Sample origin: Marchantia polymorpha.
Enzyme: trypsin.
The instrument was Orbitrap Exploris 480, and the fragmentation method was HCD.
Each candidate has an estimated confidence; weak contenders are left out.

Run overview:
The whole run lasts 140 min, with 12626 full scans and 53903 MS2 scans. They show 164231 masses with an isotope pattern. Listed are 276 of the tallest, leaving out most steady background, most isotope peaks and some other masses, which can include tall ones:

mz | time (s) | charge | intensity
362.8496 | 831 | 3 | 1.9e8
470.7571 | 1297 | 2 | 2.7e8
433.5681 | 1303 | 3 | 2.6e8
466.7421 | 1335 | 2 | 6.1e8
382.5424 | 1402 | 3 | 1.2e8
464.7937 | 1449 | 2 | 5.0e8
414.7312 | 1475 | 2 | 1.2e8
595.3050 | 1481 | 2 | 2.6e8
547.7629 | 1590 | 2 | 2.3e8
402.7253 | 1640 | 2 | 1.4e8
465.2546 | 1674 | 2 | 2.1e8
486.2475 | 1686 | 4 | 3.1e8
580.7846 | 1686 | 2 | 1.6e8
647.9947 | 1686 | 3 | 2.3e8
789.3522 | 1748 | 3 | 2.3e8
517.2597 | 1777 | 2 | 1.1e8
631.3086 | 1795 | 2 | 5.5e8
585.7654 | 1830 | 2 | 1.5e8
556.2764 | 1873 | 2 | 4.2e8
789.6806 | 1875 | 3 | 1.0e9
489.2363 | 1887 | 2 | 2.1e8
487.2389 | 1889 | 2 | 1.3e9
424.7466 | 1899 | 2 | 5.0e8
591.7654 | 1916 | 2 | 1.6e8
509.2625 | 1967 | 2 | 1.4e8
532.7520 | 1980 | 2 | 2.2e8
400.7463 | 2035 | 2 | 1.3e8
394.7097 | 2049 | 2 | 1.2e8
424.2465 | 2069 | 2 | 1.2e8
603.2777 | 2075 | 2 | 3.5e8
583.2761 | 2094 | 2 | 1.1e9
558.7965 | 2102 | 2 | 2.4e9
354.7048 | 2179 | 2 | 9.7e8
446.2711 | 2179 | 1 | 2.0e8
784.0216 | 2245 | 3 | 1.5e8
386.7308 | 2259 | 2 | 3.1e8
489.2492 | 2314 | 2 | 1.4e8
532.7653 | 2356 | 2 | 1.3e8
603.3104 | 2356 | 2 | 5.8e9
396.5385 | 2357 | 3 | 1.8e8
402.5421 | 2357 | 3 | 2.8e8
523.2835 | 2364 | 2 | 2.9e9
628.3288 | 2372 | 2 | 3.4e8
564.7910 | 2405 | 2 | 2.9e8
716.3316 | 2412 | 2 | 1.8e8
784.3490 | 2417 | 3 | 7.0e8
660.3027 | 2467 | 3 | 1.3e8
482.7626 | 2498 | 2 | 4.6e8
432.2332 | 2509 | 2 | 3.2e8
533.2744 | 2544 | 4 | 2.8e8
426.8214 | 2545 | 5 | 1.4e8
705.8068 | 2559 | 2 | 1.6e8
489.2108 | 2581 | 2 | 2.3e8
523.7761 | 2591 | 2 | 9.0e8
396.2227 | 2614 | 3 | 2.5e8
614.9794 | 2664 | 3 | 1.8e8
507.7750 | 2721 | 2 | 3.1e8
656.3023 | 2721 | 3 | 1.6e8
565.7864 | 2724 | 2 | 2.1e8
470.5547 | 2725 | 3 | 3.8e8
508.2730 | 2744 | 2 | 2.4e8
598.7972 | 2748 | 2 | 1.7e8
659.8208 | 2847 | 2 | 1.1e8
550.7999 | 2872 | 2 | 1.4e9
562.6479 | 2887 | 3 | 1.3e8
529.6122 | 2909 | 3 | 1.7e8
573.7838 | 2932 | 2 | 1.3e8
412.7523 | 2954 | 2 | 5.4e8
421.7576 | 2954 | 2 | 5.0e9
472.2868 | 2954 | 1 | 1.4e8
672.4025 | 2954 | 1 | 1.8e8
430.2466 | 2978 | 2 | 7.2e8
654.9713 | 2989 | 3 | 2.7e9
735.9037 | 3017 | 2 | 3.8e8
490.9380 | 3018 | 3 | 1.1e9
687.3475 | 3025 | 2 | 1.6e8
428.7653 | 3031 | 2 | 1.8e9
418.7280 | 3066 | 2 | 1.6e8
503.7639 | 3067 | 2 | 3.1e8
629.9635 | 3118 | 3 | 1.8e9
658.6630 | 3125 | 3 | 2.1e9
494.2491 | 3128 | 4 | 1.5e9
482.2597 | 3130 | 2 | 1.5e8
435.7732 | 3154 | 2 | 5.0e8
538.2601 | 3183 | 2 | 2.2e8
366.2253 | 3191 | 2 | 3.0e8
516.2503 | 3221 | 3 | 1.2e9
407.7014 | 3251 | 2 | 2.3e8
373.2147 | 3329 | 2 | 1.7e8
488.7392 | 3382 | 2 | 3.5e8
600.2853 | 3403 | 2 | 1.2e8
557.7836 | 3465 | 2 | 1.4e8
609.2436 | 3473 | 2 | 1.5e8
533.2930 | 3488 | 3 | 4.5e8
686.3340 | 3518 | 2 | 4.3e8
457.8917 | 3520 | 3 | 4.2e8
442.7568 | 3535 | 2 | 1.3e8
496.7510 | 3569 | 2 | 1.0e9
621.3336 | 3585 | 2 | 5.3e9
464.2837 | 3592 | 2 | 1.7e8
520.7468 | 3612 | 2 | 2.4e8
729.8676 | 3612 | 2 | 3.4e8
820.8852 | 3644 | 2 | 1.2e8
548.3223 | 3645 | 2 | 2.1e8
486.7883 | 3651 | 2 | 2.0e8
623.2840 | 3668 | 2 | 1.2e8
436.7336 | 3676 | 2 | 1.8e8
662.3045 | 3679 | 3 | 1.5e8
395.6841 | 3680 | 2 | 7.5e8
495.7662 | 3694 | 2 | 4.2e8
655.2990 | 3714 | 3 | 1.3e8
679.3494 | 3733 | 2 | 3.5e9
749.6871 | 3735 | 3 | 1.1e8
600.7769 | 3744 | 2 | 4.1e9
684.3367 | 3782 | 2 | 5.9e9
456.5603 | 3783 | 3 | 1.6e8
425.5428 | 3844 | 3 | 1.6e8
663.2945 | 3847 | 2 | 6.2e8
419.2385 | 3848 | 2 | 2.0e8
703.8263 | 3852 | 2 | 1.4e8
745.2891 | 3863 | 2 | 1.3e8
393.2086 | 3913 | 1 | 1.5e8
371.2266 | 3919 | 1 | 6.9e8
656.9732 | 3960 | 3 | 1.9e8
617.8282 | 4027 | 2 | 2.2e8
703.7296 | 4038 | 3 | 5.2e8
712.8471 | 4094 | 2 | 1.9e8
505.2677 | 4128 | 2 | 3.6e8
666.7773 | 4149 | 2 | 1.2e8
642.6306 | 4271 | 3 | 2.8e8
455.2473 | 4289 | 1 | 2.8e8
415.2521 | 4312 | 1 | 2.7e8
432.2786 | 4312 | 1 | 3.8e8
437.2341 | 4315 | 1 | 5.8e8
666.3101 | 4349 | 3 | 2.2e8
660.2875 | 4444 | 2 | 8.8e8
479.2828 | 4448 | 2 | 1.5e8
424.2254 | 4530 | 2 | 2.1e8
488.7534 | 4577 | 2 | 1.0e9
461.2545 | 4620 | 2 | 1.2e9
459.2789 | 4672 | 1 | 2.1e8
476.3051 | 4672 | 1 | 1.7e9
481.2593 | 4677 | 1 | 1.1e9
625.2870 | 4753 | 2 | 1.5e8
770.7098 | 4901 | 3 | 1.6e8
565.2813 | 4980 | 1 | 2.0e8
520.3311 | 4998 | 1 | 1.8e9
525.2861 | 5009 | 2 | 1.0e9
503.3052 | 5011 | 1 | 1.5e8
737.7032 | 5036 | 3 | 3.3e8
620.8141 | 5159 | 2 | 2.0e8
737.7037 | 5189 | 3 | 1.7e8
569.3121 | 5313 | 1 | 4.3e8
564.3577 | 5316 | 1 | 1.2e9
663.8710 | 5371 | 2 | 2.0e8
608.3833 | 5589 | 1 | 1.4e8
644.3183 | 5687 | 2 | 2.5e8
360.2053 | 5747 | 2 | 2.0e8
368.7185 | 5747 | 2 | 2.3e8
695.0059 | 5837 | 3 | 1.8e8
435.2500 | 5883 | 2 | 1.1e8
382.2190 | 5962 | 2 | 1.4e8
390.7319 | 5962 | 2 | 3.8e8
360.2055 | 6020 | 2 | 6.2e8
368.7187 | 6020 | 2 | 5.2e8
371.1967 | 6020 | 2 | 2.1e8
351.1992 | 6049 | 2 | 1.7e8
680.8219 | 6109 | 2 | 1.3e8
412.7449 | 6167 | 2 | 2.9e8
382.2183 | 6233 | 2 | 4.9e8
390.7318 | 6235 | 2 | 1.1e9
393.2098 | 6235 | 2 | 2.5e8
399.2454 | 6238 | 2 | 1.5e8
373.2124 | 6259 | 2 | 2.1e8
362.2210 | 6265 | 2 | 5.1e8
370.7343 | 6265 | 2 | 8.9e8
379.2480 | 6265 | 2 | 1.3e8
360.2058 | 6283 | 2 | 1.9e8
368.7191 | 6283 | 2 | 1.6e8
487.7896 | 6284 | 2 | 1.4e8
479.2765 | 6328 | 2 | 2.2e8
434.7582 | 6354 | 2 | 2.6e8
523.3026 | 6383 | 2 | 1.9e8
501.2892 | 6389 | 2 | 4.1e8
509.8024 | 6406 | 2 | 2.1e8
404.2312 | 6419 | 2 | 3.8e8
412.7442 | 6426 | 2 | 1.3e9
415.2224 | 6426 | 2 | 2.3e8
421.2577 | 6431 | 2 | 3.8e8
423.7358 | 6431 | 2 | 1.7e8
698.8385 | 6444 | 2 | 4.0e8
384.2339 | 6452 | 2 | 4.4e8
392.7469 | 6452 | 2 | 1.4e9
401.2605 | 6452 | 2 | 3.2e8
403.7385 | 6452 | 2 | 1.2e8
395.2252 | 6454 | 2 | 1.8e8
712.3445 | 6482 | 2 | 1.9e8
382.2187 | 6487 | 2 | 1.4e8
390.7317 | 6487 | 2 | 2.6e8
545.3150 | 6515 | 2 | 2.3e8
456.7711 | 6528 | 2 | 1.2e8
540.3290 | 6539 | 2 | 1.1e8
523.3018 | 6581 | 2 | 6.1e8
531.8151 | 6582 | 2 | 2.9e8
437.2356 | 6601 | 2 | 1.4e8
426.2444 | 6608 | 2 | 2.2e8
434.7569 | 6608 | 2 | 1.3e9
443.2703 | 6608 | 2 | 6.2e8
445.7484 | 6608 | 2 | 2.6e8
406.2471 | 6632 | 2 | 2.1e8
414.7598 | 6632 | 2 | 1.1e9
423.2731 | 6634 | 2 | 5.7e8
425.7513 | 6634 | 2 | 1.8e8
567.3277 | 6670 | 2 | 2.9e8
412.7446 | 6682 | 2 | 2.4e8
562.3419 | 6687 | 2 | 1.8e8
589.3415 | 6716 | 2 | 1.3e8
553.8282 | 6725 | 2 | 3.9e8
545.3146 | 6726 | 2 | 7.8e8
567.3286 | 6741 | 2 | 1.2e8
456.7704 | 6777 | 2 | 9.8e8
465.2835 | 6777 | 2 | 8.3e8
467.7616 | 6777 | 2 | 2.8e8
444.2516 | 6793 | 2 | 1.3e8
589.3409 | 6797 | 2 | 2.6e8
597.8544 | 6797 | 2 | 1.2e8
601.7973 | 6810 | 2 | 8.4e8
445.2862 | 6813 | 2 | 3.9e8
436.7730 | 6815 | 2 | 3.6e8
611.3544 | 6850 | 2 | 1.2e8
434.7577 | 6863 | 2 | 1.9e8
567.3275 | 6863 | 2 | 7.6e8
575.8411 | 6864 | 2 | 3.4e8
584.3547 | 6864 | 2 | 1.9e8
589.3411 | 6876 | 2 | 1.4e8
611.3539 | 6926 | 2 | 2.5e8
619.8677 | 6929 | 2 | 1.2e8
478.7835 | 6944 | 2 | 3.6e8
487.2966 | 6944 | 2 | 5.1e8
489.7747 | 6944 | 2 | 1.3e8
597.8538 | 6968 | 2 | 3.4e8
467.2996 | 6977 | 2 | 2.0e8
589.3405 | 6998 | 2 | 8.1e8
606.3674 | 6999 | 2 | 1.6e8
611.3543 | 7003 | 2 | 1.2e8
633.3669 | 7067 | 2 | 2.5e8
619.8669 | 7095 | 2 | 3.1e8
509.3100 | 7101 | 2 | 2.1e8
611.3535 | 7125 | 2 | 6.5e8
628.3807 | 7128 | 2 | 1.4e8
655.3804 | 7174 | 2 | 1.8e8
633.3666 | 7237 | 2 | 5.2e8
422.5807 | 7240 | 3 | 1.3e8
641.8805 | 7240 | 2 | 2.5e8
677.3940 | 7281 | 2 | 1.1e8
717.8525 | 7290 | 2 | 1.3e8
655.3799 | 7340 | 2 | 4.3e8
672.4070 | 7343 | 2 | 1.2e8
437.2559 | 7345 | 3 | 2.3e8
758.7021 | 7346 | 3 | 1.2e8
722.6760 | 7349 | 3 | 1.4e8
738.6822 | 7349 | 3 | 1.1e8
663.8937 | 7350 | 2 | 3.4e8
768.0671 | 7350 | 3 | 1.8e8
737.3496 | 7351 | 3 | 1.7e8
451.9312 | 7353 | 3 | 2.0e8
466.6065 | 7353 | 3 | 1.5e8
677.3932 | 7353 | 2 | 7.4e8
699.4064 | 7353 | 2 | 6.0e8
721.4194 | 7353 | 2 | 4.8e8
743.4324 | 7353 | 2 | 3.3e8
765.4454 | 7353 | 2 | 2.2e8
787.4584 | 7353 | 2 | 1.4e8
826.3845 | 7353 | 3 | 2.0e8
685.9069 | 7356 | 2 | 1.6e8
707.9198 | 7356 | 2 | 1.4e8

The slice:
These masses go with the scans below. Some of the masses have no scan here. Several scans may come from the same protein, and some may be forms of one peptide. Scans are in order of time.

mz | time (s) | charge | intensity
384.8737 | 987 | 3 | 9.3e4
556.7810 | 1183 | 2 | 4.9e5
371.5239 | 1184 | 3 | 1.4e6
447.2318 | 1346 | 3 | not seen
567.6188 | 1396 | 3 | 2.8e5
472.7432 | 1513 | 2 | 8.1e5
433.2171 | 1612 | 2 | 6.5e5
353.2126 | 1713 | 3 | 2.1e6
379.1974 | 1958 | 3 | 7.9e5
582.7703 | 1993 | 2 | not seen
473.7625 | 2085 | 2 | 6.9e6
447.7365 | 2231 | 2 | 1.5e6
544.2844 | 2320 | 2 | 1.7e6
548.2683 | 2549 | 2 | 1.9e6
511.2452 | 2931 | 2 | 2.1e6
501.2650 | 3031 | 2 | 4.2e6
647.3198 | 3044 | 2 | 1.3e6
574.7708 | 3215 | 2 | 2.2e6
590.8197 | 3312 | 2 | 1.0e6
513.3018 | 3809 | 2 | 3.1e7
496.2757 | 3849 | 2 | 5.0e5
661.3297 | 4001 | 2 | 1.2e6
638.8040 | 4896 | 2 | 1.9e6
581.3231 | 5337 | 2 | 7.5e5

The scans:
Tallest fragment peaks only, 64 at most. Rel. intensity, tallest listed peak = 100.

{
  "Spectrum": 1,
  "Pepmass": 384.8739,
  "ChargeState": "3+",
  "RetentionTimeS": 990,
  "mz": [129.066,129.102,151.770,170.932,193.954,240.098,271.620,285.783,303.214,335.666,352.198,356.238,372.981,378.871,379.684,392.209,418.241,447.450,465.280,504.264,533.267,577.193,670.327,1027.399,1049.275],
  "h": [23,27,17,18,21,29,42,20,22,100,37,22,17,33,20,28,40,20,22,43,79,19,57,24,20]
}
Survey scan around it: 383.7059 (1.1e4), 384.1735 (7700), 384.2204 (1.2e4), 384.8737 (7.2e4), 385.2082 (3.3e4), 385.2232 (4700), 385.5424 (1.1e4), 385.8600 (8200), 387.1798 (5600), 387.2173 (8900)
Peak annotations:
y5 2+	335.666
y4	533.267
y5	670.327
y8-NH3 2+	504.264
y3	418.241
b3-H2O	352.198
prec-H2O 3+	378.871
b2-NH3	240.098
y6 2+	392.209
y1-H2O	129.102
y2	303.214
b4-H2O	465.280
Rank 1: QQLLHDDRK (prob. 99%)
From: Uncharacterized protein (AXG93_2931s1150, A0A176VWU3)

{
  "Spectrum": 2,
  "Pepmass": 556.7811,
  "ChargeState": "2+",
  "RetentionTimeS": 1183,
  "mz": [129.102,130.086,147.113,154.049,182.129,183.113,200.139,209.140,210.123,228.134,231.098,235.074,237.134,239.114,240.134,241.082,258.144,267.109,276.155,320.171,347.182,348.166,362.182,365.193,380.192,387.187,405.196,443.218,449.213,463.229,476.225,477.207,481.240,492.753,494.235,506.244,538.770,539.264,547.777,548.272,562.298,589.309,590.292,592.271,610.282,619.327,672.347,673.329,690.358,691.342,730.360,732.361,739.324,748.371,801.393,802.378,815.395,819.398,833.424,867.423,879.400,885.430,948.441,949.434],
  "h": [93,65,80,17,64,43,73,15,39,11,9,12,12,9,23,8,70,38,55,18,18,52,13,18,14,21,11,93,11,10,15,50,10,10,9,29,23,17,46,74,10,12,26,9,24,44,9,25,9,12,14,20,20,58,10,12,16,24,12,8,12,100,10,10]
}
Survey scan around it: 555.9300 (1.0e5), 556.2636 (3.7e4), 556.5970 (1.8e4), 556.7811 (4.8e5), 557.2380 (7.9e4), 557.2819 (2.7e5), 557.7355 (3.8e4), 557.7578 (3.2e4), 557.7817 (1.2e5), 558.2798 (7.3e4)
Peak annotations:
y7	885.430
y1-H2O	129.102
y7 2+	443.218
y1	147.113
prec-NH3 2+	548.272
a2	200.139
y2-H2O	258.144
y1-NH3	130.086
y6	748.371
y2	276.155
b3-NH3	348.166
b4-NH3	477.207
prec-H2O 2+	547.777
y5	619.327
b2-H2O	210.123
internal HE	267.109
y4	506.244
b5-NH3	590.292
b7-H2O	819.398
y3-H2O	387.187
b3	365.193
b3-H2O	347.182
internal VH-CO	209.140
b4-H2O	476.225
internal HEL	380.192
y6-H2O	730.360
internal HEL-H2O	362.182
b6-NH3	691.342
internal VH	237.134
b5-H2O	589.309
b2	228.134
y3	405.196
internal HELT	481.240
y8 2+	492.753
b8-H2O	948.441
b6-H2O	690.358
internal TE	231.098
b4	494.235
internal HE-CO	239.114
y7-H2O	867.423
Rank 1: QVHELTEEK (prob. 99%)
From: Uncharacterized protein (Mp_4g18350, A0AAF6BB83)

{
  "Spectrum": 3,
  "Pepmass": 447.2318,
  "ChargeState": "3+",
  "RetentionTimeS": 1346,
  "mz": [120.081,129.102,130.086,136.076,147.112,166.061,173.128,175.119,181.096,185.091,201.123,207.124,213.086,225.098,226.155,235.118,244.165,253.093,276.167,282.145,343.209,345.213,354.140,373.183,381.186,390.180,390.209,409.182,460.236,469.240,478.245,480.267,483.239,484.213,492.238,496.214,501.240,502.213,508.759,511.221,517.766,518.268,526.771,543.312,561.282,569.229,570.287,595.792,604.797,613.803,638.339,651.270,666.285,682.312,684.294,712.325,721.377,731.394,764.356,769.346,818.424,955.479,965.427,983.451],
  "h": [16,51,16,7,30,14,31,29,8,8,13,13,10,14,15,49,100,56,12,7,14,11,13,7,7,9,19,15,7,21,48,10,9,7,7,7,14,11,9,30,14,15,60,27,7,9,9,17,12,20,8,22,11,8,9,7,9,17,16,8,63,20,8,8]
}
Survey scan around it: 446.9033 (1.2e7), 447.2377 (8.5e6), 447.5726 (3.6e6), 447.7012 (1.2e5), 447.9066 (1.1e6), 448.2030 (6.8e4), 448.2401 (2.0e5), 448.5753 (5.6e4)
Peak annotations:
y2	244.165
y8	818.424
y10 2+	526.771
y1-H2O	129.102
internal PH	235.118
y9 2+	478.245
a2	173.128
y1	147.112
y5	543.312
y9-H2O 2+	469.240
y12 2+	613.803
y9	955.479
y7	731.394
y1-NH3	130.086
y10-H2O 2+ 13C	518.268
internal SSPH	409.182
y2-H2O	226.155
y10-H2O 2+	517.766
internal HS	225.098
b2	201.123
internal PH-CO	207.124
y12-H2O 2+	604.797
y3	345.213
y11 2+	570.287
internal SP	185.091
y11-H2O 2+	561.282
Rank 1: ISSPHSSTPTTPK (prob. 99%)
From: phosphoenolpyruvate carboxylase (Mp_1g16440, A0AAF6AQT8)

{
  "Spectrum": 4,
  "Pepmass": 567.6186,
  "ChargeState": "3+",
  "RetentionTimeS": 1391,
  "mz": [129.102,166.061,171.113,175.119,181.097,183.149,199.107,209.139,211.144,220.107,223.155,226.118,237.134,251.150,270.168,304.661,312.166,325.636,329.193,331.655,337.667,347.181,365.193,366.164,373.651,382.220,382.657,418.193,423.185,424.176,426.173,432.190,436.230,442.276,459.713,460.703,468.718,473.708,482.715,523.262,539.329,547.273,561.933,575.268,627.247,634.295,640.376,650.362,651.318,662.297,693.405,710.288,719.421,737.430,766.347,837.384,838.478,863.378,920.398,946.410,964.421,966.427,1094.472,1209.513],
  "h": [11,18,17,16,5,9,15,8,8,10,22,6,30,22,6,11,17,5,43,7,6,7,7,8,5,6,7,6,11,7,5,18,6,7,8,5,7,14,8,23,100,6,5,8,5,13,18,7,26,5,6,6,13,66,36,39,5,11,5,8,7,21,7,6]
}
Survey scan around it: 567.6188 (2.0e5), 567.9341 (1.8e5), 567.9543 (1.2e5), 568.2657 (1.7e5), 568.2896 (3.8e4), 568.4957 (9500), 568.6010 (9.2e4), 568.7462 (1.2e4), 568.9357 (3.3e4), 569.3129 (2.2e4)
Peak annotations:
y5	539.329
y7	737.430
y3	329.193
b2	237.134
b8 2+	432.190
y6	640.376
internal TP-CO	171.113
y3-NH3	312.166
y1	175.119
internal TP	199.107
b9-H2O 2+	473.708
y7-H2O	719.421
b8-H2O 2+	423.185
b8	863.378
internal PI-CO	183.149
b7-H2O 2+	366.164
b5	575.268
internal PI	211.144
b9 2+	482.715
b9-H2O	946.410
a2	209.139
b6 2+	331.655
y4	442.276
b9	964.421
y5 2+	270.168
a5	547.273
b6	662.297
internal TP-H2O	181.097
internal NSHS	426.173
y8	838.478
Rank 1: VHNSHSSNTPTPIPGR (prob. 99%)
From: Uncharacterized protein (Mp_4g18350, A0AAF6BB83)
Probably mixed in: HLNKDQEADQSNFR (3+), giving b2 251.150, b3 365.193, y3 436.230, y4 523.262, y5 651.318, y6 766.347, y7 837.384, y8 966.427, y10 1209.513

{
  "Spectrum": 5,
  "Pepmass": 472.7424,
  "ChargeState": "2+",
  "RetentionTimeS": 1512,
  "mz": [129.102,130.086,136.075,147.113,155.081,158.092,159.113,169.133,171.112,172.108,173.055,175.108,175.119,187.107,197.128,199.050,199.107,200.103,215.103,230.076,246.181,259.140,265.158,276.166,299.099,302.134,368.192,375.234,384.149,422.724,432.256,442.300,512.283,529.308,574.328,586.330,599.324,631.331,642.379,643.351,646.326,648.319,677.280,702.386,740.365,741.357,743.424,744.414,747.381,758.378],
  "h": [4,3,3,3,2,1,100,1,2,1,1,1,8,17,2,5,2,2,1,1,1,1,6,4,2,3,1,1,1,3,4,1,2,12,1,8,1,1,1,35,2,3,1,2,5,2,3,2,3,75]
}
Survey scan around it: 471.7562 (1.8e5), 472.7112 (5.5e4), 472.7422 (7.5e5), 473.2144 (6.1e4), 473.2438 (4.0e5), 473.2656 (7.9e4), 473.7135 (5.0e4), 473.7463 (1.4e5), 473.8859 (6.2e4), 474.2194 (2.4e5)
Peak annotations:
a2	159.113
y8	758.378
y7	643.351
b2	187.107
y5	529.308
y1	175.119
y6	586.330
y5 2+	265.158
y8-H2O	740.365
y4	432.256
y2	276.166
b3	302.134
y8-NH3	741.357
internal GP	155.081
y5-NH3	512.283
internal VD	215.103
y1-NH3	158.092
internal DGG	230.076
internal DG	173.055
y2-NH3	259.140
y3	375.234
Rank 1: SVDGGPGVTR (prob. 99%)
From: Uncharacterized protein (Mp_4g18350, A0AAF6BB83)

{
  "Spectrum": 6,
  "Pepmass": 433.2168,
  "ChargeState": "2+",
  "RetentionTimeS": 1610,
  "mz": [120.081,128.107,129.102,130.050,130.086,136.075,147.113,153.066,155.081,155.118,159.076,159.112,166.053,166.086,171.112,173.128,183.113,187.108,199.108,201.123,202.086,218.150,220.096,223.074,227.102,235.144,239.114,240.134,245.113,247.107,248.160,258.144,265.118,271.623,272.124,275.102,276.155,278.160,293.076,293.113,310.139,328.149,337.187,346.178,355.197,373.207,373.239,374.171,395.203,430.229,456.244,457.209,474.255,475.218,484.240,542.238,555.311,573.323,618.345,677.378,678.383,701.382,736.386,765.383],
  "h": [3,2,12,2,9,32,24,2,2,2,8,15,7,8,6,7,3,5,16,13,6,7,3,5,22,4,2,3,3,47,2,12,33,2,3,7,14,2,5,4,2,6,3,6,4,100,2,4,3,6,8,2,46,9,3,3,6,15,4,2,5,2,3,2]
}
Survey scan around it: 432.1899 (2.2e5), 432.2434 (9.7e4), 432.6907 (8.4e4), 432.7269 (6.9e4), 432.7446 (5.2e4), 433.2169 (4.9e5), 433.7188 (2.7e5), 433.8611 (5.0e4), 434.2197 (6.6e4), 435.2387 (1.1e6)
Peak annotations:
y3	373.207
y4	474.255
a2	265.118
imm. Y	136.075
y1	147.113
internal PE	227.102
internal TP	199.108
y5	573.323
y2	276.155
internal VT	201.123
y1-H2O	129.102
y2-H2O	258.144
b4-H2O	475.218
y1-NH3	130.086
y4-H2O	456.244
internal VT-CO	173.128
b2-H2O	275.102
internal TPE	328.149
internal TP-CO	171.112
y5-H2O	555.311
y3-H2O	355.197
b2	293.113
b3-H2O	374.171
internal VT-H2O	183.113
y6	736.386
internal TPE-H2O	310.139
y5-H2O 2+	278.160
Rank 1: EYVTPEK (prob. 99%)
From: Lipoyl synthase, chloroplastic (LIP1P, A0AAF6ATP4)

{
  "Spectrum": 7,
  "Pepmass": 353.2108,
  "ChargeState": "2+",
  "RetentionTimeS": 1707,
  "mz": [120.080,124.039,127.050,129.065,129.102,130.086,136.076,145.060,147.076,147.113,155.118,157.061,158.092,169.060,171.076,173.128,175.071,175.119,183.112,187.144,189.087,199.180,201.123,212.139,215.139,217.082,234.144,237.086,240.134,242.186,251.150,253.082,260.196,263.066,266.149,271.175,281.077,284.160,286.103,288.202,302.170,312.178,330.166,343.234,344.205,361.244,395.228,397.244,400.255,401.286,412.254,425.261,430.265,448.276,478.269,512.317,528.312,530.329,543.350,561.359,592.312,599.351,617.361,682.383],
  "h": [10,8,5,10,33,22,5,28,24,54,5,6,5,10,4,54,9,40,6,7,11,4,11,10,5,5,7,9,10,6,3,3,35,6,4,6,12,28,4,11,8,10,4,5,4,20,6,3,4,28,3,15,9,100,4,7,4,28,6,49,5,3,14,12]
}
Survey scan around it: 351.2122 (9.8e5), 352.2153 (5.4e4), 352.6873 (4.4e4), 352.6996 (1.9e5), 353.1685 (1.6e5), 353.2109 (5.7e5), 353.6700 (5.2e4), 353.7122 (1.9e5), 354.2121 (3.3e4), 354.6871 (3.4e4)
Peak annotations:
y4	448.276
y1	147.113
y5	561.359
y2	260.196
y1-H2O	129.102
b2	145.060
internal LST-H2O	284.160
y1-NH3	130.086
y3	361.244
b3-H2O	240.134
y4-H2O	430.265
internal LST	302.170
y2-H2O	242.186
y5-H2O	543.350
y3-H2O	343.234
b2-H2O	127.050
prec-H2O 2+	344.205
Rank 1: GSLSTLK (prob. 99%)
From: Lipoyl synthase, chloroplastic (LIP1P, A0AAF6ATP4)

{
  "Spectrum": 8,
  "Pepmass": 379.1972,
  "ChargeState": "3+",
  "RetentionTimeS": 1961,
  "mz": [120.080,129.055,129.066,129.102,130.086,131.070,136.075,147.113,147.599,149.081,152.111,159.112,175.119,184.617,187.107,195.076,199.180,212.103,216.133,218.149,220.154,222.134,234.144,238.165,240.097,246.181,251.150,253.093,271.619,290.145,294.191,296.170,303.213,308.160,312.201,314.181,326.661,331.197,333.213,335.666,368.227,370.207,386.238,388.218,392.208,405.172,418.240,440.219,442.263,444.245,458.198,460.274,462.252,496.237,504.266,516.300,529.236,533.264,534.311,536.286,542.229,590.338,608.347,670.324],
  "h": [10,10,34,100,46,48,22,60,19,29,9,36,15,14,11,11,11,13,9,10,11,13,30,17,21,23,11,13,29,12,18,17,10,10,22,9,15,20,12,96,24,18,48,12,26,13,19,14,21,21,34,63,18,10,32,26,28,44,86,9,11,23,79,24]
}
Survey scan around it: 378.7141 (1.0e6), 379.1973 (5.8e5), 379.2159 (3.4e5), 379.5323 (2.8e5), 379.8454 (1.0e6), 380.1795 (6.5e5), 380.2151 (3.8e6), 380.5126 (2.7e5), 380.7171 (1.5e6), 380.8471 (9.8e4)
Compared with scan 1, this peptide measures about 17.03 Da lighter. Recurring here: that scan's y2, y3, y4, y5, y5 2+ and y6 2+.
Peak annotations:
y1-H2O	129.102
y5 2+	335.666
y1	147.113
y1-NH3	130.086
y4	533.264
y8-NH3 2+	504.266
y6 2+	392.208
y5	670.324
b2	240.097
y3	418.240
y5-H2O 2+	326.661
a2	212.103
y2	303.213
y2 2+	152.111
Rank 1: [Gln->pyro-Glu]-QQLLHDDRK (prob. 90%)
From: Uncharacterized protein (AXG93_2931s1150, A0A176VWU3)

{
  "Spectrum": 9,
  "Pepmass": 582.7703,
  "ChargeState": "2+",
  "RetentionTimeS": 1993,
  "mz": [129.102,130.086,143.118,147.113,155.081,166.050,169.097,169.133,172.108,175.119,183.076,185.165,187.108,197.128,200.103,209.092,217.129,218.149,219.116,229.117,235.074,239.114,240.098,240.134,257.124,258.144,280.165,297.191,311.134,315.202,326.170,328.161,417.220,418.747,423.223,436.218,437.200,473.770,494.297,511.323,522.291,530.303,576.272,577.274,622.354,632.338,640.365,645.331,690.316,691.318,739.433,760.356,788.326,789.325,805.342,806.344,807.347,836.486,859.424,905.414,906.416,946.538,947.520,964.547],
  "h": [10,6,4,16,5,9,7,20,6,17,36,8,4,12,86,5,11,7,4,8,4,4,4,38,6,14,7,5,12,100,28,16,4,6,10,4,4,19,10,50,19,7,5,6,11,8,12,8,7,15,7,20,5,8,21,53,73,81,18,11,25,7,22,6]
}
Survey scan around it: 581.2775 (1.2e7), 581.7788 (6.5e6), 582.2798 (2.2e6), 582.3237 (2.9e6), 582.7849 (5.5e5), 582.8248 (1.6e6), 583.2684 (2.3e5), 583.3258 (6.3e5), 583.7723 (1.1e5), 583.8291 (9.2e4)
Peak annotations:
y6	760.356
y7	859.424
y1	175.119
y5	645.331
y4	530.303
y3	417.220
Rank 1: ASM[Oxidation]VDDLQNR (prob. 90%)
From: Uncharacterized protein (Mp_4g18350, A0AAF6BB83)

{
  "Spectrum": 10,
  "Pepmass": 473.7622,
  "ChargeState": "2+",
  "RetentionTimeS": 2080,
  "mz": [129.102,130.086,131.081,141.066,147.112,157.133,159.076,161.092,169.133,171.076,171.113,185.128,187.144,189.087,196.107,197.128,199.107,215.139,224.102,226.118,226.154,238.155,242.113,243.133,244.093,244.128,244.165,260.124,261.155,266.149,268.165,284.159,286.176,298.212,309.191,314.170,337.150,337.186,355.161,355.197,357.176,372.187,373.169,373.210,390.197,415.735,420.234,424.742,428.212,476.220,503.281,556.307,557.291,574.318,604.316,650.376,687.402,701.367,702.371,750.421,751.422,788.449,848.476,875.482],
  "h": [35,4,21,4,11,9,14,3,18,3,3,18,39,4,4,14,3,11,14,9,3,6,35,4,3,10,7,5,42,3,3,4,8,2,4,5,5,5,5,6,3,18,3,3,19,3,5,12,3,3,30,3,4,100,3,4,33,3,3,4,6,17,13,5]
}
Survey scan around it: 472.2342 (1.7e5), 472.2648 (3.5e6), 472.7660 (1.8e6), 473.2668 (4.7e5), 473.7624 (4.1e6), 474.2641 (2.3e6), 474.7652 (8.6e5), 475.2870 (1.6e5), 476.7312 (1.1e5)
Peak annotations:
y5	574.318
y2	261.155
internal TI-CO	187.144
y1-H2O	129.102
b3-H2O	242.113
y6	687.402
y4	503.281
a2	131.081
y3	390.197
y3-H2O	372.187
internal IA	185.128
y7	788.449
b2	159.076
internal TI-H2O	197.128
internal TI	215.139
y1	147.112
y2-NH3	244.128
internal IA-CO	157.133
internal TIA	286.176
b4-H2O	355.197
b3	260.124
internal ALE	314.170
y8	875.482
y1-NH3	130.086
internal ST	189.087
y5-NH3	557.291
internal LE	243.133
b2-H2O	141.066
y3-NH3	373.169
internal ALEN	428.212
internal EN	244.093
internal TIA-H2O	268.165
internal ST-H2O	171.076
b4	373.210
internal LEN	357.176
internal ST-CO	161.092
y5-H2O	556.307
internal IAL	298.212
Rank 1: ASTIALENK (prob. 99%)
From: Uncharacterized protein (Mp_4g18350, A0AAF6BB83)

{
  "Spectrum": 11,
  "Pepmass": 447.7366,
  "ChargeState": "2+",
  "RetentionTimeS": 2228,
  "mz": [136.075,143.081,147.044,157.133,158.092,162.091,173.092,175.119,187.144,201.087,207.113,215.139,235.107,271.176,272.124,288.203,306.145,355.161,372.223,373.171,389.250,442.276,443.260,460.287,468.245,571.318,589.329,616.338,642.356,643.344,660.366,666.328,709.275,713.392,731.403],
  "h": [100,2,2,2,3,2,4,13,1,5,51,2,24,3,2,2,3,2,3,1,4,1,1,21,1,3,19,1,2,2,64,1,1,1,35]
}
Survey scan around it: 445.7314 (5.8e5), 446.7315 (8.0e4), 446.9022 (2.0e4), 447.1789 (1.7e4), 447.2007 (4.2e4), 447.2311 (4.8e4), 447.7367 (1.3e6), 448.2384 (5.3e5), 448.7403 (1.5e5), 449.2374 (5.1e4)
Peak annotations:
imm. Y	136.075
y6	660.366
a2	207.113
y7	731.403
b2	235.107
y4	460.287
y5	589.329
y1	175.119
internal AE	201.087
internal AT	173.092
y3	389.250
y2-NH3	271.176
y1-NH3	158.092
b3	306.145
y5-H2O	571.318
y3-NH3	372.223
internal AA	143.081
internal AAE	272.124
y2	288.203
internal TL	215.139
y6-H2O	642.356
y6-NH3	643.344
internal AEAT	373.171
y7-H2O	713.392
internal TL-CO	187.144
y4-NH3	443.260
y4-H2O	442.276
Rank 1: YAAEATLR (prob. 99%)
From: Uncharacterized protein (Mp_4g18350, A0AAF6BB83)

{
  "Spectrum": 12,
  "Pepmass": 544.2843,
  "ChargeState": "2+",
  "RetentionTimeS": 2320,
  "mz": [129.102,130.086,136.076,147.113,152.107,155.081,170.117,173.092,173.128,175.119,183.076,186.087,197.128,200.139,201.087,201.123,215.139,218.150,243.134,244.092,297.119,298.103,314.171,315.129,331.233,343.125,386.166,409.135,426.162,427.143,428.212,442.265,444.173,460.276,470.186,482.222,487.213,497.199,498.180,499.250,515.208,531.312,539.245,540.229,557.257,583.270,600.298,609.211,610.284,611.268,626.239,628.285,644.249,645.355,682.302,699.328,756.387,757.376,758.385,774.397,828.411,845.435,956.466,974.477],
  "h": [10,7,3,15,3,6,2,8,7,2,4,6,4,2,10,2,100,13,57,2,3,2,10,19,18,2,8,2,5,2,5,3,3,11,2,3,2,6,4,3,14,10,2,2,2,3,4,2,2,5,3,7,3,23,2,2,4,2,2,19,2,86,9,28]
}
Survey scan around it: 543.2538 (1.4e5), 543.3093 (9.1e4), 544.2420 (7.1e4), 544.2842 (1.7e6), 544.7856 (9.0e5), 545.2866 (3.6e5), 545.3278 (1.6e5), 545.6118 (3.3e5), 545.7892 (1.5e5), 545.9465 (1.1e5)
Peak annotations:
a2	215.139
y8	845.435
b2	243.134
y9	974.477
y6	645.355
y7	774.397
internal AEN	315.129
y3	331.233
y1	147.113
y2	218.150
y4	460.276
y5	531.312
y1-H2O	129.102
internal EA	201.087
b3	314.171
y9-H2O	956.466
internal EA-CO	173.092
internal AENA	386.166
y1-NH3	130.086
internal NA	186.087
b6-NH3	611.268
internal NAEL	428.212
internal EA-H2O	183.076
y7-H2O	756.387
internal EAEN	444.173
y4-H2O	442.265
internal AEN-H2O	297.119
b5-NH3	540.229
y2-NH3	201.123
y2-H2O	200.139
b5	557.257
y7-NH3	757.376
internal EN	244.092
y8-NH3	828.411
b6-H2O	610.284
b5-H2O	539.245
Rank 1: LEAENAELAK (prob. 99%)
From: Golgin-84 (Mp_6g16000, A0AAF6BSJ7)

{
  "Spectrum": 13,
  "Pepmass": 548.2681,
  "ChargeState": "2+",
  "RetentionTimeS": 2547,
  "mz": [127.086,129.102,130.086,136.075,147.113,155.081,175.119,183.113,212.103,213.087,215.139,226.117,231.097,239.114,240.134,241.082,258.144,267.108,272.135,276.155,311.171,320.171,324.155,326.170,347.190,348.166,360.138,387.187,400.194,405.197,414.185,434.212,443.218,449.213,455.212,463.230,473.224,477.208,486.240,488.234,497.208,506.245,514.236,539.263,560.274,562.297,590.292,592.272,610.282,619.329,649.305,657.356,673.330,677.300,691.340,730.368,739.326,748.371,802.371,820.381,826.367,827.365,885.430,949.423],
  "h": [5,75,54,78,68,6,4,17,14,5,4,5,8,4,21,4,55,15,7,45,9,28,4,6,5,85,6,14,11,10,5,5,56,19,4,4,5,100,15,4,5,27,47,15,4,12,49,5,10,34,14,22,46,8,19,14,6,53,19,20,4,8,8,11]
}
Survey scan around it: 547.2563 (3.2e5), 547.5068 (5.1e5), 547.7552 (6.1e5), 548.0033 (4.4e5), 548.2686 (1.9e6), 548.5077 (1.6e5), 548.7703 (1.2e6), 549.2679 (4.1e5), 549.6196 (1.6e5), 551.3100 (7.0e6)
Against scan 2, this peptide measures about 17.03 Da lighter. Recurring here: that scan's y1, y2, y3, y4, y5, y6, y7 and y7 2+. Shifted by that mass: that scan's b3 to 348.166, b4 to 477.208.
Peak annotations:
b4	477.208
b3	348.166
y1-H2O	129.102
y1	147.113
y7 2+	443.218
y2-H2O	258.144
y1-NH3	130.086
y6	748.371
b5	590.292
b6-H2O	673.330
y2	276.155
y5	619.329
a3	320.171
y4	506.245
b7	820.381
a4	449.213
b7-H2O	802.371
b6	691.340
a2	183.113
internal HE	267.108
prec-H2O 2+	539.263
y3-H2O	387.187
y6-H2O	730.368
a5	562.297
b8	949.423
y3	405.197
internal TE	231.097
y7	885.430
internal TEE	360.138
internal ELTE	473.224
internal TE-H2O	213.087
y7-H2O 2+	434.212
y4-H2O	488.234
internal HE-CO	239.114
internal LT	215.139
Rank 1: [Gln->pyro-Glu]-QVHELTEEK (prob. 99%)
From: Uncharacterized protein (Mp_4g18350, A0AAF6BB83)

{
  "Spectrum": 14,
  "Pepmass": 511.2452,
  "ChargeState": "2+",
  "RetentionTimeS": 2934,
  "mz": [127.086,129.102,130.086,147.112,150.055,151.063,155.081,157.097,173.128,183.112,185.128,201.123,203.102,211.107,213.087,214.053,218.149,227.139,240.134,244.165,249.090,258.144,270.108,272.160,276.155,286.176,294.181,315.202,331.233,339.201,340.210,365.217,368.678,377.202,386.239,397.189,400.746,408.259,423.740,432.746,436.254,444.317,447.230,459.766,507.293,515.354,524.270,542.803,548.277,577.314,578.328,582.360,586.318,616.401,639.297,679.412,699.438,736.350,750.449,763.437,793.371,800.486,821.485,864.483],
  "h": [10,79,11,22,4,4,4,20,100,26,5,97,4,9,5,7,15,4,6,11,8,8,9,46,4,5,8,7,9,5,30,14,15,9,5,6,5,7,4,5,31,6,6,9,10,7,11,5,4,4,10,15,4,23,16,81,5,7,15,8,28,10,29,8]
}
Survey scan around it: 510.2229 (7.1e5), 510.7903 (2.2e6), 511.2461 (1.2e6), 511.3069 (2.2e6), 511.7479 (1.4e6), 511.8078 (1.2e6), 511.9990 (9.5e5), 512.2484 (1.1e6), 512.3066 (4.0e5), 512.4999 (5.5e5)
Peak annotations:
a2	201.123
y1-H2O	129.102
y7	793.371
y1	147.112
y5	639.297
y6 2+	368.678
y1-NH3	130.086
y4	524.270
b2-H2O	211.107
internal GPD	270.108
y3	377.202
a3	258.144
y6	736.350
y7 2+	397.189
y2	276.155
Rank 1: EVGPDFTEK (prob. 99%)
From: phosphoenolpyruvate carboxylase (Mp_1g16440, A0AAF6AQT8)

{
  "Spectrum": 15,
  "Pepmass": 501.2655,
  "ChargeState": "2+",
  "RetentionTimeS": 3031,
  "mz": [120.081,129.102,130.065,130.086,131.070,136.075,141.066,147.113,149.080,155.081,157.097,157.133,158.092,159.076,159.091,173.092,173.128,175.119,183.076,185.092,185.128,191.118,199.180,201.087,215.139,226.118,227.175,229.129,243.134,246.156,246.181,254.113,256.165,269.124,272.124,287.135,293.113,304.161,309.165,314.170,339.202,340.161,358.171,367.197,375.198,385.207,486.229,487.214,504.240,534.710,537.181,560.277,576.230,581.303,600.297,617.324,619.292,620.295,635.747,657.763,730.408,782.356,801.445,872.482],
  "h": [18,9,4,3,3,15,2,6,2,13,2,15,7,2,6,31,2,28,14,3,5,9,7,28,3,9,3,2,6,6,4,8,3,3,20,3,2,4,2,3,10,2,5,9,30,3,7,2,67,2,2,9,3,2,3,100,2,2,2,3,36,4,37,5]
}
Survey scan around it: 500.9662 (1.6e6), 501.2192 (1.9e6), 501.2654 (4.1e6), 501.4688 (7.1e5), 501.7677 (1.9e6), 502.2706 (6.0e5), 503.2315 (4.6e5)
Peak annotations:
y5	617.324
y4	504.240
y7	801.445
y6	730.408
a2	173.092
y3	375.198
b2	201.087
y1	175.119
b3	272.124
internal AL-CO	157.133
b2-H2O	183.076
b4-H2O	367.197
b3-H2O	254.113
y4-H2O	486.229
y1-NH3	158.092
internal LL-CO	199.180
internal LE	243.134
y3-NH3	358.171
internal AL	185.128
y8	872.482
y2	304.161
internal LL	227.175
y2-NH3	287.135
y5-NH3	600.297
b4	385.207
internal LEA	314.170
internal LE-CO	215.139
internal AAL	256.165
y4-NH3	487.214
y5 2+	309.165
Rank 1: EAALLEAER (prob. 99%)
From: Uncharacterized protein (Mp_4g18350, A0AAF6BB83)

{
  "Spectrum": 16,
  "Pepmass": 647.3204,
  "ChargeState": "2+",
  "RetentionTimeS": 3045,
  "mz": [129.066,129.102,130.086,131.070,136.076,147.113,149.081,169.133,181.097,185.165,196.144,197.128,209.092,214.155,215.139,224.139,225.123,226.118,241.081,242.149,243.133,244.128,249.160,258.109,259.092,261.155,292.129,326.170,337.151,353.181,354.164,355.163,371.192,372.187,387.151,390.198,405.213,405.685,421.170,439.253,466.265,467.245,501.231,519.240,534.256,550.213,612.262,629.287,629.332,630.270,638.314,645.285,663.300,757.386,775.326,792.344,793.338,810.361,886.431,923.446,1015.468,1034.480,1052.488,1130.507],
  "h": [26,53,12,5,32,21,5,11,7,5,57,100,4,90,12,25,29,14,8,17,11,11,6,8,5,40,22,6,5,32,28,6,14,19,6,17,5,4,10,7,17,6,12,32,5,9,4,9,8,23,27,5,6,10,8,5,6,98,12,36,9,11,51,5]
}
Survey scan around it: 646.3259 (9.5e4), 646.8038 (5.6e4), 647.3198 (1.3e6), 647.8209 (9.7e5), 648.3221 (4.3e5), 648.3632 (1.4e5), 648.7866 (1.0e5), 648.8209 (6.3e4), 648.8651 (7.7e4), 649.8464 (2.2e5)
Peak annotations:
y6	810.361
a2	214.155
y1-H2O	129.102
y8	1052.488
y2	261.155
y7	923.446
y4	519.240
b3-H2O	353.181
imm. Y	136.076
b2-NH3	225.123
b3-NH3	354.164
prec-H2O 2+	638.314
b2-H2O	224.139
y5-NH3	630.270
internal YQ	292.129
y1	147.113
y3-H2O	372.187
b4-H2O	466.265
b2	242.149
y3	390.198
b3	371.192
internal IE-CO	215.139
y1-NH3	130.086
b7-H2O	886.431
y4-H2O	501.231
y2-NH3	244.128
internal IE	243.133
y8-H2O	1034.480
internal YQE	421.170
b6-H2O	757.386
y5-H2O	629.287
b8-H2O	1015.468
internal YQEE	550.213
internal EE-H2O	241.081
internal QE	258.109
b5-H2O	629.332
b4-NH3	467.245
internal QEE	387.151
y6-NH3	793.338
y6-H2O	792.344
internal EIYQ	534.256
internal IYQ	405.213
b9-NH3	1130.507
internal EE	259.092
y6 2+	405.685
Rank 1: QIEIYQEENK (prob. 99%)
From: Uncharacterized protein (Mp_4g18350, A0AAF6BB83)

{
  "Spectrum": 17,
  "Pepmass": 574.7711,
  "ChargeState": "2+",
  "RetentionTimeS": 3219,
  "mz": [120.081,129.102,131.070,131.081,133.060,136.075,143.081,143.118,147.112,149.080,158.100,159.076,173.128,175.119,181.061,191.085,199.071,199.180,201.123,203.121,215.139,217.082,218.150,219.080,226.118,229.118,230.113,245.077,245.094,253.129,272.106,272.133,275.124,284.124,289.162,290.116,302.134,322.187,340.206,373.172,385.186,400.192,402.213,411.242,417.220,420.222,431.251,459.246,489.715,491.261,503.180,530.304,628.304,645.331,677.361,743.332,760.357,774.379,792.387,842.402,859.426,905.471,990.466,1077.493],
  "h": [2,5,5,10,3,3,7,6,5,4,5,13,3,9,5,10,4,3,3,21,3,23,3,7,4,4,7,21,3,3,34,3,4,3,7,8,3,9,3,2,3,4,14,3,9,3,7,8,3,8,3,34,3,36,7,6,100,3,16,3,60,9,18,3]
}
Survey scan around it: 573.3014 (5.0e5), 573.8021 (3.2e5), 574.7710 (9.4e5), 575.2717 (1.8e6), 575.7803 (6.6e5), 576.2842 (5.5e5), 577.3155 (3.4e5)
Compared with scan 9, this peptide measures about 16.00 Da lighter. Recurring here: that scan's y1, y3, y4, y5, y6 and y7.
Peak annotations:
y6	760.357
y7	859.426
y5	645.331
y4	530.304
b3-H2O	272.106
y8	990.466
b2	159.076
internal SM-CO	191.085
a2	131.081
y1	175.119
y3	417.220
b3	290.116
internal SM	219.080
y2	289.162
y6-NH3	743.332
y3-NH3	400.192
internal DL	229.118
y2-NH3	272.133
y9	1077.493
internal DL-CO	201.123
y7-NH3	842.402
y5-NH3	628.304
Rank 1: ASMVDDLQNR (prob. 99%)
From: Uncharacterized protein (Mp_4g18350, A0AAF6BB83)

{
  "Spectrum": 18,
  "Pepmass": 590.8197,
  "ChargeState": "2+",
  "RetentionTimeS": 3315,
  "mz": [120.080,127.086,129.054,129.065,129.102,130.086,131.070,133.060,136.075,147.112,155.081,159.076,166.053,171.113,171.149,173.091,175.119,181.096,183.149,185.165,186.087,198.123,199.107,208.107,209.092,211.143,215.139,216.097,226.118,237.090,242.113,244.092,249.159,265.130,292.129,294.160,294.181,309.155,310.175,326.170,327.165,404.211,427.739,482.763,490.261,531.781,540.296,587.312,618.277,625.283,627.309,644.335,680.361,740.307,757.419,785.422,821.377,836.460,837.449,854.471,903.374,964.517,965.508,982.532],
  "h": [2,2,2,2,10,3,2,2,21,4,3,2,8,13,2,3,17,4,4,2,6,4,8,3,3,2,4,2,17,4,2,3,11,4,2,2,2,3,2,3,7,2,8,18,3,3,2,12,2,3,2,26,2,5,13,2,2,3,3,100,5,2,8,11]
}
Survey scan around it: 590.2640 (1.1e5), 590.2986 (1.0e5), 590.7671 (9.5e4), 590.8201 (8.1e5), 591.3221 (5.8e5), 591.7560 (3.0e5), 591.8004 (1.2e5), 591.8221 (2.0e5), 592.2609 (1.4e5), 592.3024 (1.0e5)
Peak annotations:
y8	854.471
y6	644.335
y9-H2O 2+	482.763
internal PQ	226.118
y1	175.119
y7	757.419
a2	171.113
y5	587.312
y9	982.532
b2	199.107
y9-NH3	965.508
y8 2+	427.739
b3	327.165
internal PQ-CO	198.123
internal PL-CO	183.149
b2-H2O	181.096
b3-H2O	309.155
y8-H2O	836.460
internal GP	155.081
y4	490.261
y8-NH3	837.449
y10-NH3 2+	531.781
y5 2+	294.160
y10 2+	540.296
internal PL	211.143
y9-H2O	964.517
internal GPS	242.113
y6-NH3	627.309
internal GP-CO	127.086
Rank 1: TPQPLGPSLDR (prob. 99%)
From: non-specific serine/threonine protein kinase (Mp_5g17640, A0AAF6BJE9)

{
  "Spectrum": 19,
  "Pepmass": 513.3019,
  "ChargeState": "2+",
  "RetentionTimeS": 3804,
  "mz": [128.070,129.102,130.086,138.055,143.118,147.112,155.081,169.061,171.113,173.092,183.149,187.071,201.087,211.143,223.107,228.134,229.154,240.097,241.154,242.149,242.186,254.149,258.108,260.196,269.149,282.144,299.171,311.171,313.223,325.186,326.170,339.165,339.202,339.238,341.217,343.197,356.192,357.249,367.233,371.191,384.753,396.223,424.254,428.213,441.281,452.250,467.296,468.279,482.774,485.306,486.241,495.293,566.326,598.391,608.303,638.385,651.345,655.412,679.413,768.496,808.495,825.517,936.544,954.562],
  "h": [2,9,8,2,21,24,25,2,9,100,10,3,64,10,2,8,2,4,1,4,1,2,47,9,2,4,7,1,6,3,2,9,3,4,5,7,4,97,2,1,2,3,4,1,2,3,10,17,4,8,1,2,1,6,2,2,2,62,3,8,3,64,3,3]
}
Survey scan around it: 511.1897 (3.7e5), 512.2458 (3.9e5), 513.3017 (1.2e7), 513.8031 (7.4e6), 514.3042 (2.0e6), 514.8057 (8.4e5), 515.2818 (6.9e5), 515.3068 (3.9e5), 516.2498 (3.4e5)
Peak annotations:
a2	173.092
y3	357.249
y8	825.517
b2	201.087
y6	655.412
b3	258.108
y1	147.112
internal GL-CO	143.118
y4-NH3	468.279
y4-H2O	467.296
internal PL-CO	183.149
internal PL	211.143
internal GL	171.113
y2	260.196
y1-H2O	129.102
y7	768.496
internal GLG	228.134
y1-NH3	130.086
y4	485.306
a4	343.197
internal GLQ	299.171
y5	598.391
internal GLGL	341.217
b3-H2O	240.097
y3-H2O	339.238
internal LQ	242.149
y9-H2O	936.544
internal GLQP	396.223
internal EG	187.071
y9	954.562
y8-NH3	808.495
internal LQP	339.202
internal EG-H2O	169.061
y7 2+	384.753
b7-H2O	651.345
y6-NH3	638.385
b5	428.213
y2-H2O	242.186
b4	371.191
Rank 1: AEGLGLQPLK (prob. 99%)
From: phosphoenolpyruvate carboxylase (Mp_1g16440, A0AAF6AQT8)

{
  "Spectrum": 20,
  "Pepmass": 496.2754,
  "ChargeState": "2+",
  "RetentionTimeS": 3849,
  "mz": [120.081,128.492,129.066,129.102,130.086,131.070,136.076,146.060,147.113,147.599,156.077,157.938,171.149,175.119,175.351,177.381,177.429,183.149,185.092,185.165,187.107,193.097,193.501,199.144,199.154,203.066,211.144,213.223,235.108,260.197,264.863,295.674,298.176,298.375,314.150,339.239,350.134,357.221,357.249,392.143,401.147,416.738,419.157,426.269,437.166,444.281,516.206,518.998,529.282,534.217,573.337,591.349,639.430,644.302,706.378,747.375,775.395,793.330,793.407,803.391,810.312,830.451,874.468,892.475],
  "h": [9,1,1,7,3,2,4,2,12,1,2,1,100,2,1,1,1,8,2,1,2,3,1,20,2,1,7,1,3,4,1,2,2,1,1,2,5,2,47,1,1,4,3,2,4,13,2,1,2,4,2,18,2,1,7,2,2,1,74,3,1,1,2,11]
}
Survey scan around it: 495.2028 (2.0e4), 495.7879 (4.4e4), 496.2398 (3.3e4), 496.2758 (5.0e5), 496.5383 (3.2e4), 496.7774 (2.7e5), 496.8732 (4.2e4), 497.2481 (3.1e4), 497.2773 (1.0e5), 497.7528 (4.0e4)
Peak annotations:
a2	171.149
y7	793.407
y3	357.249
b2	199.144
y5	591.349
y4	444.281
y1	147.113
y8	892.475
imm. F	120.081
internal PL-CO	183.149
internal PL	211.144
y6	706.378
y1-H2O	129.102
internal SDF	350.134
y2	260.197
internal SDFS	437.166
y1-NH3	130.086
internal FS	235.108
y7-H2O	775.395
y5-H2O	573.337
y3-H2O	339.239
y8-H2O	874.468
internal VS	187.107
internal SPL	298.176
y4-H2O	426.269
internal SP	185.092
internal SD	203.066
Rank 1: VVSDFSPLK (prob. 99%)
From: non-specific serine/threonine protein kinase (Mp_5g17640, A0AAF6BJE9)

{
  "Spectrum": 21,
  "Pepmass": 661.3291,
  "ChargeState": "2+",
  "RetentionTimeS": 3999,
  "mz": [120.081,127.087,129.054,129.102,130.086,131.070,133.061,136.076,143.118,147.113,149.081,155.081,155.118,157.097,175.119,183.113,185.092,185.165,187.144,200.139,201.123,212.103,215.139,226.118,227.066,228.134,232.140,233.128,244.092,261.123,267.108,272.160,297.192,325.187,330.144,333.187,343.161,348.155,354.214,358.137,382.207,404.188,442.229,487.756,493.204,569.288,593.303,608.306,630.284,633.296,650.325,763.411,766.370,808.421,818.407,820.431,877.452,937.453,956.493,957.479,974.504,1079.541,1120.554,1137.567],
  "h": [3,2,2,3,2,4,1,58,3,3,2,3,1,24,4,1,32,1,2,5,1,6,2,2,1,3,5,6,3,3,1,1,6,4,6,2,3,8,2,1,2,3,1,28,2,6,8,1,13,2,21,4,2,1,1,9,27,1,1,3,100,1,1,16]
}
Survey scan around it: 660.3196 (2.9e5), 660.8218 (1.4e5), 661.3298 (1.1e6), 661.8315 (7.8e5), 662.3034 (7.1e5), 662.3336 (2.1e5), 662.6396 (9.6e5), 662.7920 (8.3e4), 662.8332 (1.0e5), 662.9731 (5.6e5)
Peak annotations:
y10	974.504
imm. Y	136.076
b2	185.092
y10 2+	487.756
y9	877.452
a2	157.097
y6	650.325
y11	1137.567
y8	820.431
y5	593.303
b3	348.155
internal PY-CO	233.128
internal PGG	212.103
b3-H2O	330.144
y11 2+	569.288
y2	232.140
y7	763.411
internal PGGL	325.187
y1	175.119
y10-NH3	957.479
internal PG	155.081
internal GGL	228.134
internal PY	261.123
y6-NH3	633.296
internal PG-CO	127.087
y3	333.187
y7 2+	382.207
y10-H2O	956.493
Rank 1: SPYPGGLGPYTGR (prob. 99%)
From: Lipoyl synthase, chloroplastic (LIP1P, A0AAF6ATP4)

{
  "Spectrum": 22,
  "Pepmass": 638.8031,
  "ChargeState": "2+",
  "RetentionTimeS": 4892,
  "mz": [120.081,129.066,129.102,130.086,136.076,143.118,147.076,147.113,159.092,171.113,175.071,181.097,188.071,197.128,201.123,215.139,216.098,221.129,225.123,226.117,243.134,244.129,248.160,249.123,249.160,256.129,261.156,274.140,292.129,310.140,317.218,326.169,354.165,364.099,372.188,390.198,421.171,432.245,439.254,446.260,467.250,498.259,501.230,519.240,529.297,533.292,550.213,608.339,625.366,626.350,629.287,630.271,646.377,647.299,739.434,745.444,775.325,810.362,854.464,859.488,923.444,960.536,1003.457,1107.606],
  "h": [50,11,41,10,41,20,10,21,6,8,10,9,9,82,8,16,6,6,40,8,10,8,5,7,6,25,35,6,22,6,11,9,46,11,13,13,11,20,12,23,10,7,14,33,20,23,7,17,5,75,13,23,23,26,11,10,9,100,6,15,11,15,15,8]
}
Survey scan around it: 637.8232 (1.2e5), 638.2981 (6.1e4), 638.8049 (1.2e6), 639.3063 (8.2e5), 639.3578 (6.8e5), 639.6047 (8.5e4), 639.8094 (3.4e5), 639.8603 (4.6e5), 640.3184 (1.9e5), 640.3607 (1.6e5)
Against scan 16, the neutral mass is about 17.03 Da lighter. The peaks in common include that scan's y1, y2, y3, y4, y6 and y7. Moved by the same mass: scan 16's b3 to 354.165.
Peak annotations:
y6	810.362
a2	197.128
b3	354.165
imm. Y	136.076
y1-H2O	129.102
b2	225.123
y2	261.156
y4	519.240
y5	647.299
y5-NH3	630.271
internal YQ	292.129
y1	147.113
internal IE-CO	215.139
y4-H2O	501.230
y3	390.198
y3-H2O	372.188
y5-H2O	629.287
a4	439.254
y7	923.444
internal YQE	421.171
y1-NH3	130.086
internal IE	243.134
b4	467.250
a3	326.169
y2-NH3	244.129
internal YQEE	550.213
Rank 1: [Gln->pyro-Glu]-QIEIYQEENK (prob. 99%)
From: Uncharacterized protein (Mp_4g18350, A0AAF6BB83)
Probably mixed in: GIFTNVISPTTK (2+), giving b2 171.113, y2 248.160, y4 446.260, y5 533.292, y6 646.377, y7 745.444, y8 859.488, y9 960.536, y10 1107.606

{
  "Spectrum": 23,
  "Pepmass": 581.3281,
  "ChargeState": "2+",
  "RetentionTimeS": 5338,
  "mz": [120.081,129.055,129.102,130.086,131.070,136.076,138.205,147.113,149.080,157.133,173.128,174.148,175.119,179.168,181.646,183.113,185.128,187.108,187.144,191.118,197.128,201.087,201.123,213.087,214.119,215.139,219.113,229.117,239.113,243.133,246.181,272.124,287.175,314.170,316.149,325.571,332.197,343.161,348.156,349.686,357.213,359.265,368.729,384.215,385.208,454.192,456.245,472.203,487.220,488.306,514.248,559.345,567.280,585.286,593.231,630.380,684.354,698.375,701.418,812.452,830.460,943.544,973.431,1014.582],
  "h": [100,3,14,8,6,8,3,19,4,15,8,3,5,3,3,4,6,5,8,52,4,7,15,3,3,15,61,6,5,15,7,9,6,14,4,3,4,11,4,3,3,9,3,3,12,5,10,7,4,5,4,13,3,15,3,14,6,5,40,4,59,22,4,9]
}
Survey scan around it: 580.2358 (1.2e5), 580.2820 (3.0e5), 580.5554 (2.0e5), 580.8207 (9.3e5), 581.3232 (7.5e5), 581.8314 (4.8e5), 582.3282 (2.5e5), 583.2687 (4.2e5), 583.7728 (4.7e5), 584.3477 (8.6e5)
Peak annotations:
imm. F	120.081
b2	219.113
y8	830.460
a2	191.118
y7	701.418
y9	943.544
y1	147.113
internal IE	243.133
internal AI-CO	157.133
internal IE-CO	215.139
y1-H2O	129.102
y6	630.380
internal AIE	314.170
y5	559.345
internal AIEA	385.208
internal EAAA	343.161
internal EAA	272.124
y3	359.265
y10	1014.582
y1-NH3	130.086
y2	246.181
internal EA	201.087
internal AI	185.128
y4	488.306
y8-H2O	812.452
b3	332.197
internal AAA	214.119
Rank 1: FAIEAAAELVK (prob. 99%)
From: Thioredoxin domain-containing protein (AXG93_1862s1200, A0A176W924)

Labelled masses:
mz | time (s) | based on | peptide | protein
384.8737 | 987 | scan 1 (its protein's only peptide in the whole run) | QQLLHDDRK | Uncharacterized protein (A0A176VWU3) (rests on one peptide)
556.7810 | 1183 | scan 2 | QVHELTEEK | Uncharacterized protein (A0AAF6BB83)
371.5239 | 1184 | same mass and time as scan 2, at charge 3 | QVHELTEEK | Uncharacterized protein (A0AAF6BB83)
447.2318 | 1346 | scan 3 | ISSPHSSTPTTPK | phosphoenolpyruvate carboxylase (A0AAF6AQT8)
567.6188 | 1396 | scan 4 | VHNSHSSNTPTPIPGR | Uncharacterized protein (A0AAF6BB83)
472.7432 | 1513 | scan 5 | SVDGGPGVTR | Uncharacterized protein (A0AAF6BB83)
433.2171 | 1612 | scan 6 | EYVTPEK | LIP1P
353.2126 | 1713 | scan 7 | GSLSTLK | LIP1P
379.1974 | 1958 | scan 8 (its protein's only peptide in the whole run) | [Gln->pyro-Glu]-QQLLHDDRK | Uncharacterized protein (A0A176VWU3) (rests on one peptide)
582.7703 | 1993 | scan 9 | ASM[Oxidation]VDDLQNR | Uncharacterized protein (A0AAF6BB83)
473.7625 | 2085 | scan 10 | ASTIALENK | Uncharacterized protein (A0AAF6BB83)
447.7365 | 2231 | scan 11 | YAAEATLR | Uncharacterized protein (A0AAF6BB83)
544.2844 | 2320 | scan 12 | LEAENAELAK | Golgin-84 (A0AAF6BSJ7)
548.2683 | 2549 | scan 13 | [Gln->pyro-Glu]-QVHELTEEK | Uncharacterized protein (A0AAF6BB83)
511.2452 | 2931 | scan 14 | EVGPDFTEK | phosphoenolpyruvate carboxylase (A0AAF6AQT8)
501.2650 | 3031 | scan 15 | EAALLEAER | Uncharacterized protein (A0AAF6BB83)
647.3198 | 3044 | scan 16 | QIEIYQEENK | Uncharacterized protein (A0AAF6BB83)
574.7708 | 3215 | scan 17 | ASMVDDLQNR | Uncharacterized protein (A0AAF6BB83)
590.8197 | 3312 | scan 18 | TPQPLGPSLDR | non-specific serine/threonine protein kinase (A0AAF6BJE9)
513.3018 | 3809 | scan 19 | AEGLGLQPLK | phosphoenolpyruvate carboxylase (A0AAF6AQT8)
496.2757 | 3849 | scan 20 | VVSDFSPLK | non-specific serine/threonine protein kinase (A0AAF6BJE9)
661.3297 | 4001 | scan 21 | SPYPGGLGPYTGR | LIP1P
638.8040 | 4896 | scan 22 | [Gln->pyro-Glu]-QIEIYQEENK | Uncharacterized protein (A0AAF6BB83)
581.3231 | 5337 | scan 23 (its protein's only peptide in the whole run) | FAIEAAAELVK | Thioredoxin domain-containing protein (A0A176W924) (rests on one peptide)

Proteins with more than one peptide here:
- Scans 2, 4, 5, 9, 10, 11, 13, 15, 16, 17 and 22: 8 peptides of Uncharacterized protein (Mp_4g18350, A0AAF6BB83). These scans cover residues 127-135, 154-161, 211-219, 228-237, 244-253, 296-304, 473-482 and 617-632 of its 647 residues.
- Scans 3, 14 and 19: 3 peptides of phosphoenolpyruvate carboxylase (Mp_1g16440, A0AAF6AQT8). These scans cover residues 35-43 and 415-437 of its 1060 residues.
- Scans 6, 7 and 21: 3 peptides of Lipoyl synthase, chloroplastic (LIP1P, A0AAF6ATP4). These scans cover residues 87-99, 124-130 and 356-362 of its 410 residues.
- Scans 18 and 20: 2 peptides of non-specific serine/threonine protein kinase (Mp_5g17640, A0AAF6BJE9). These scans cover residues 246-256 and 279-287 of its 1146 residues.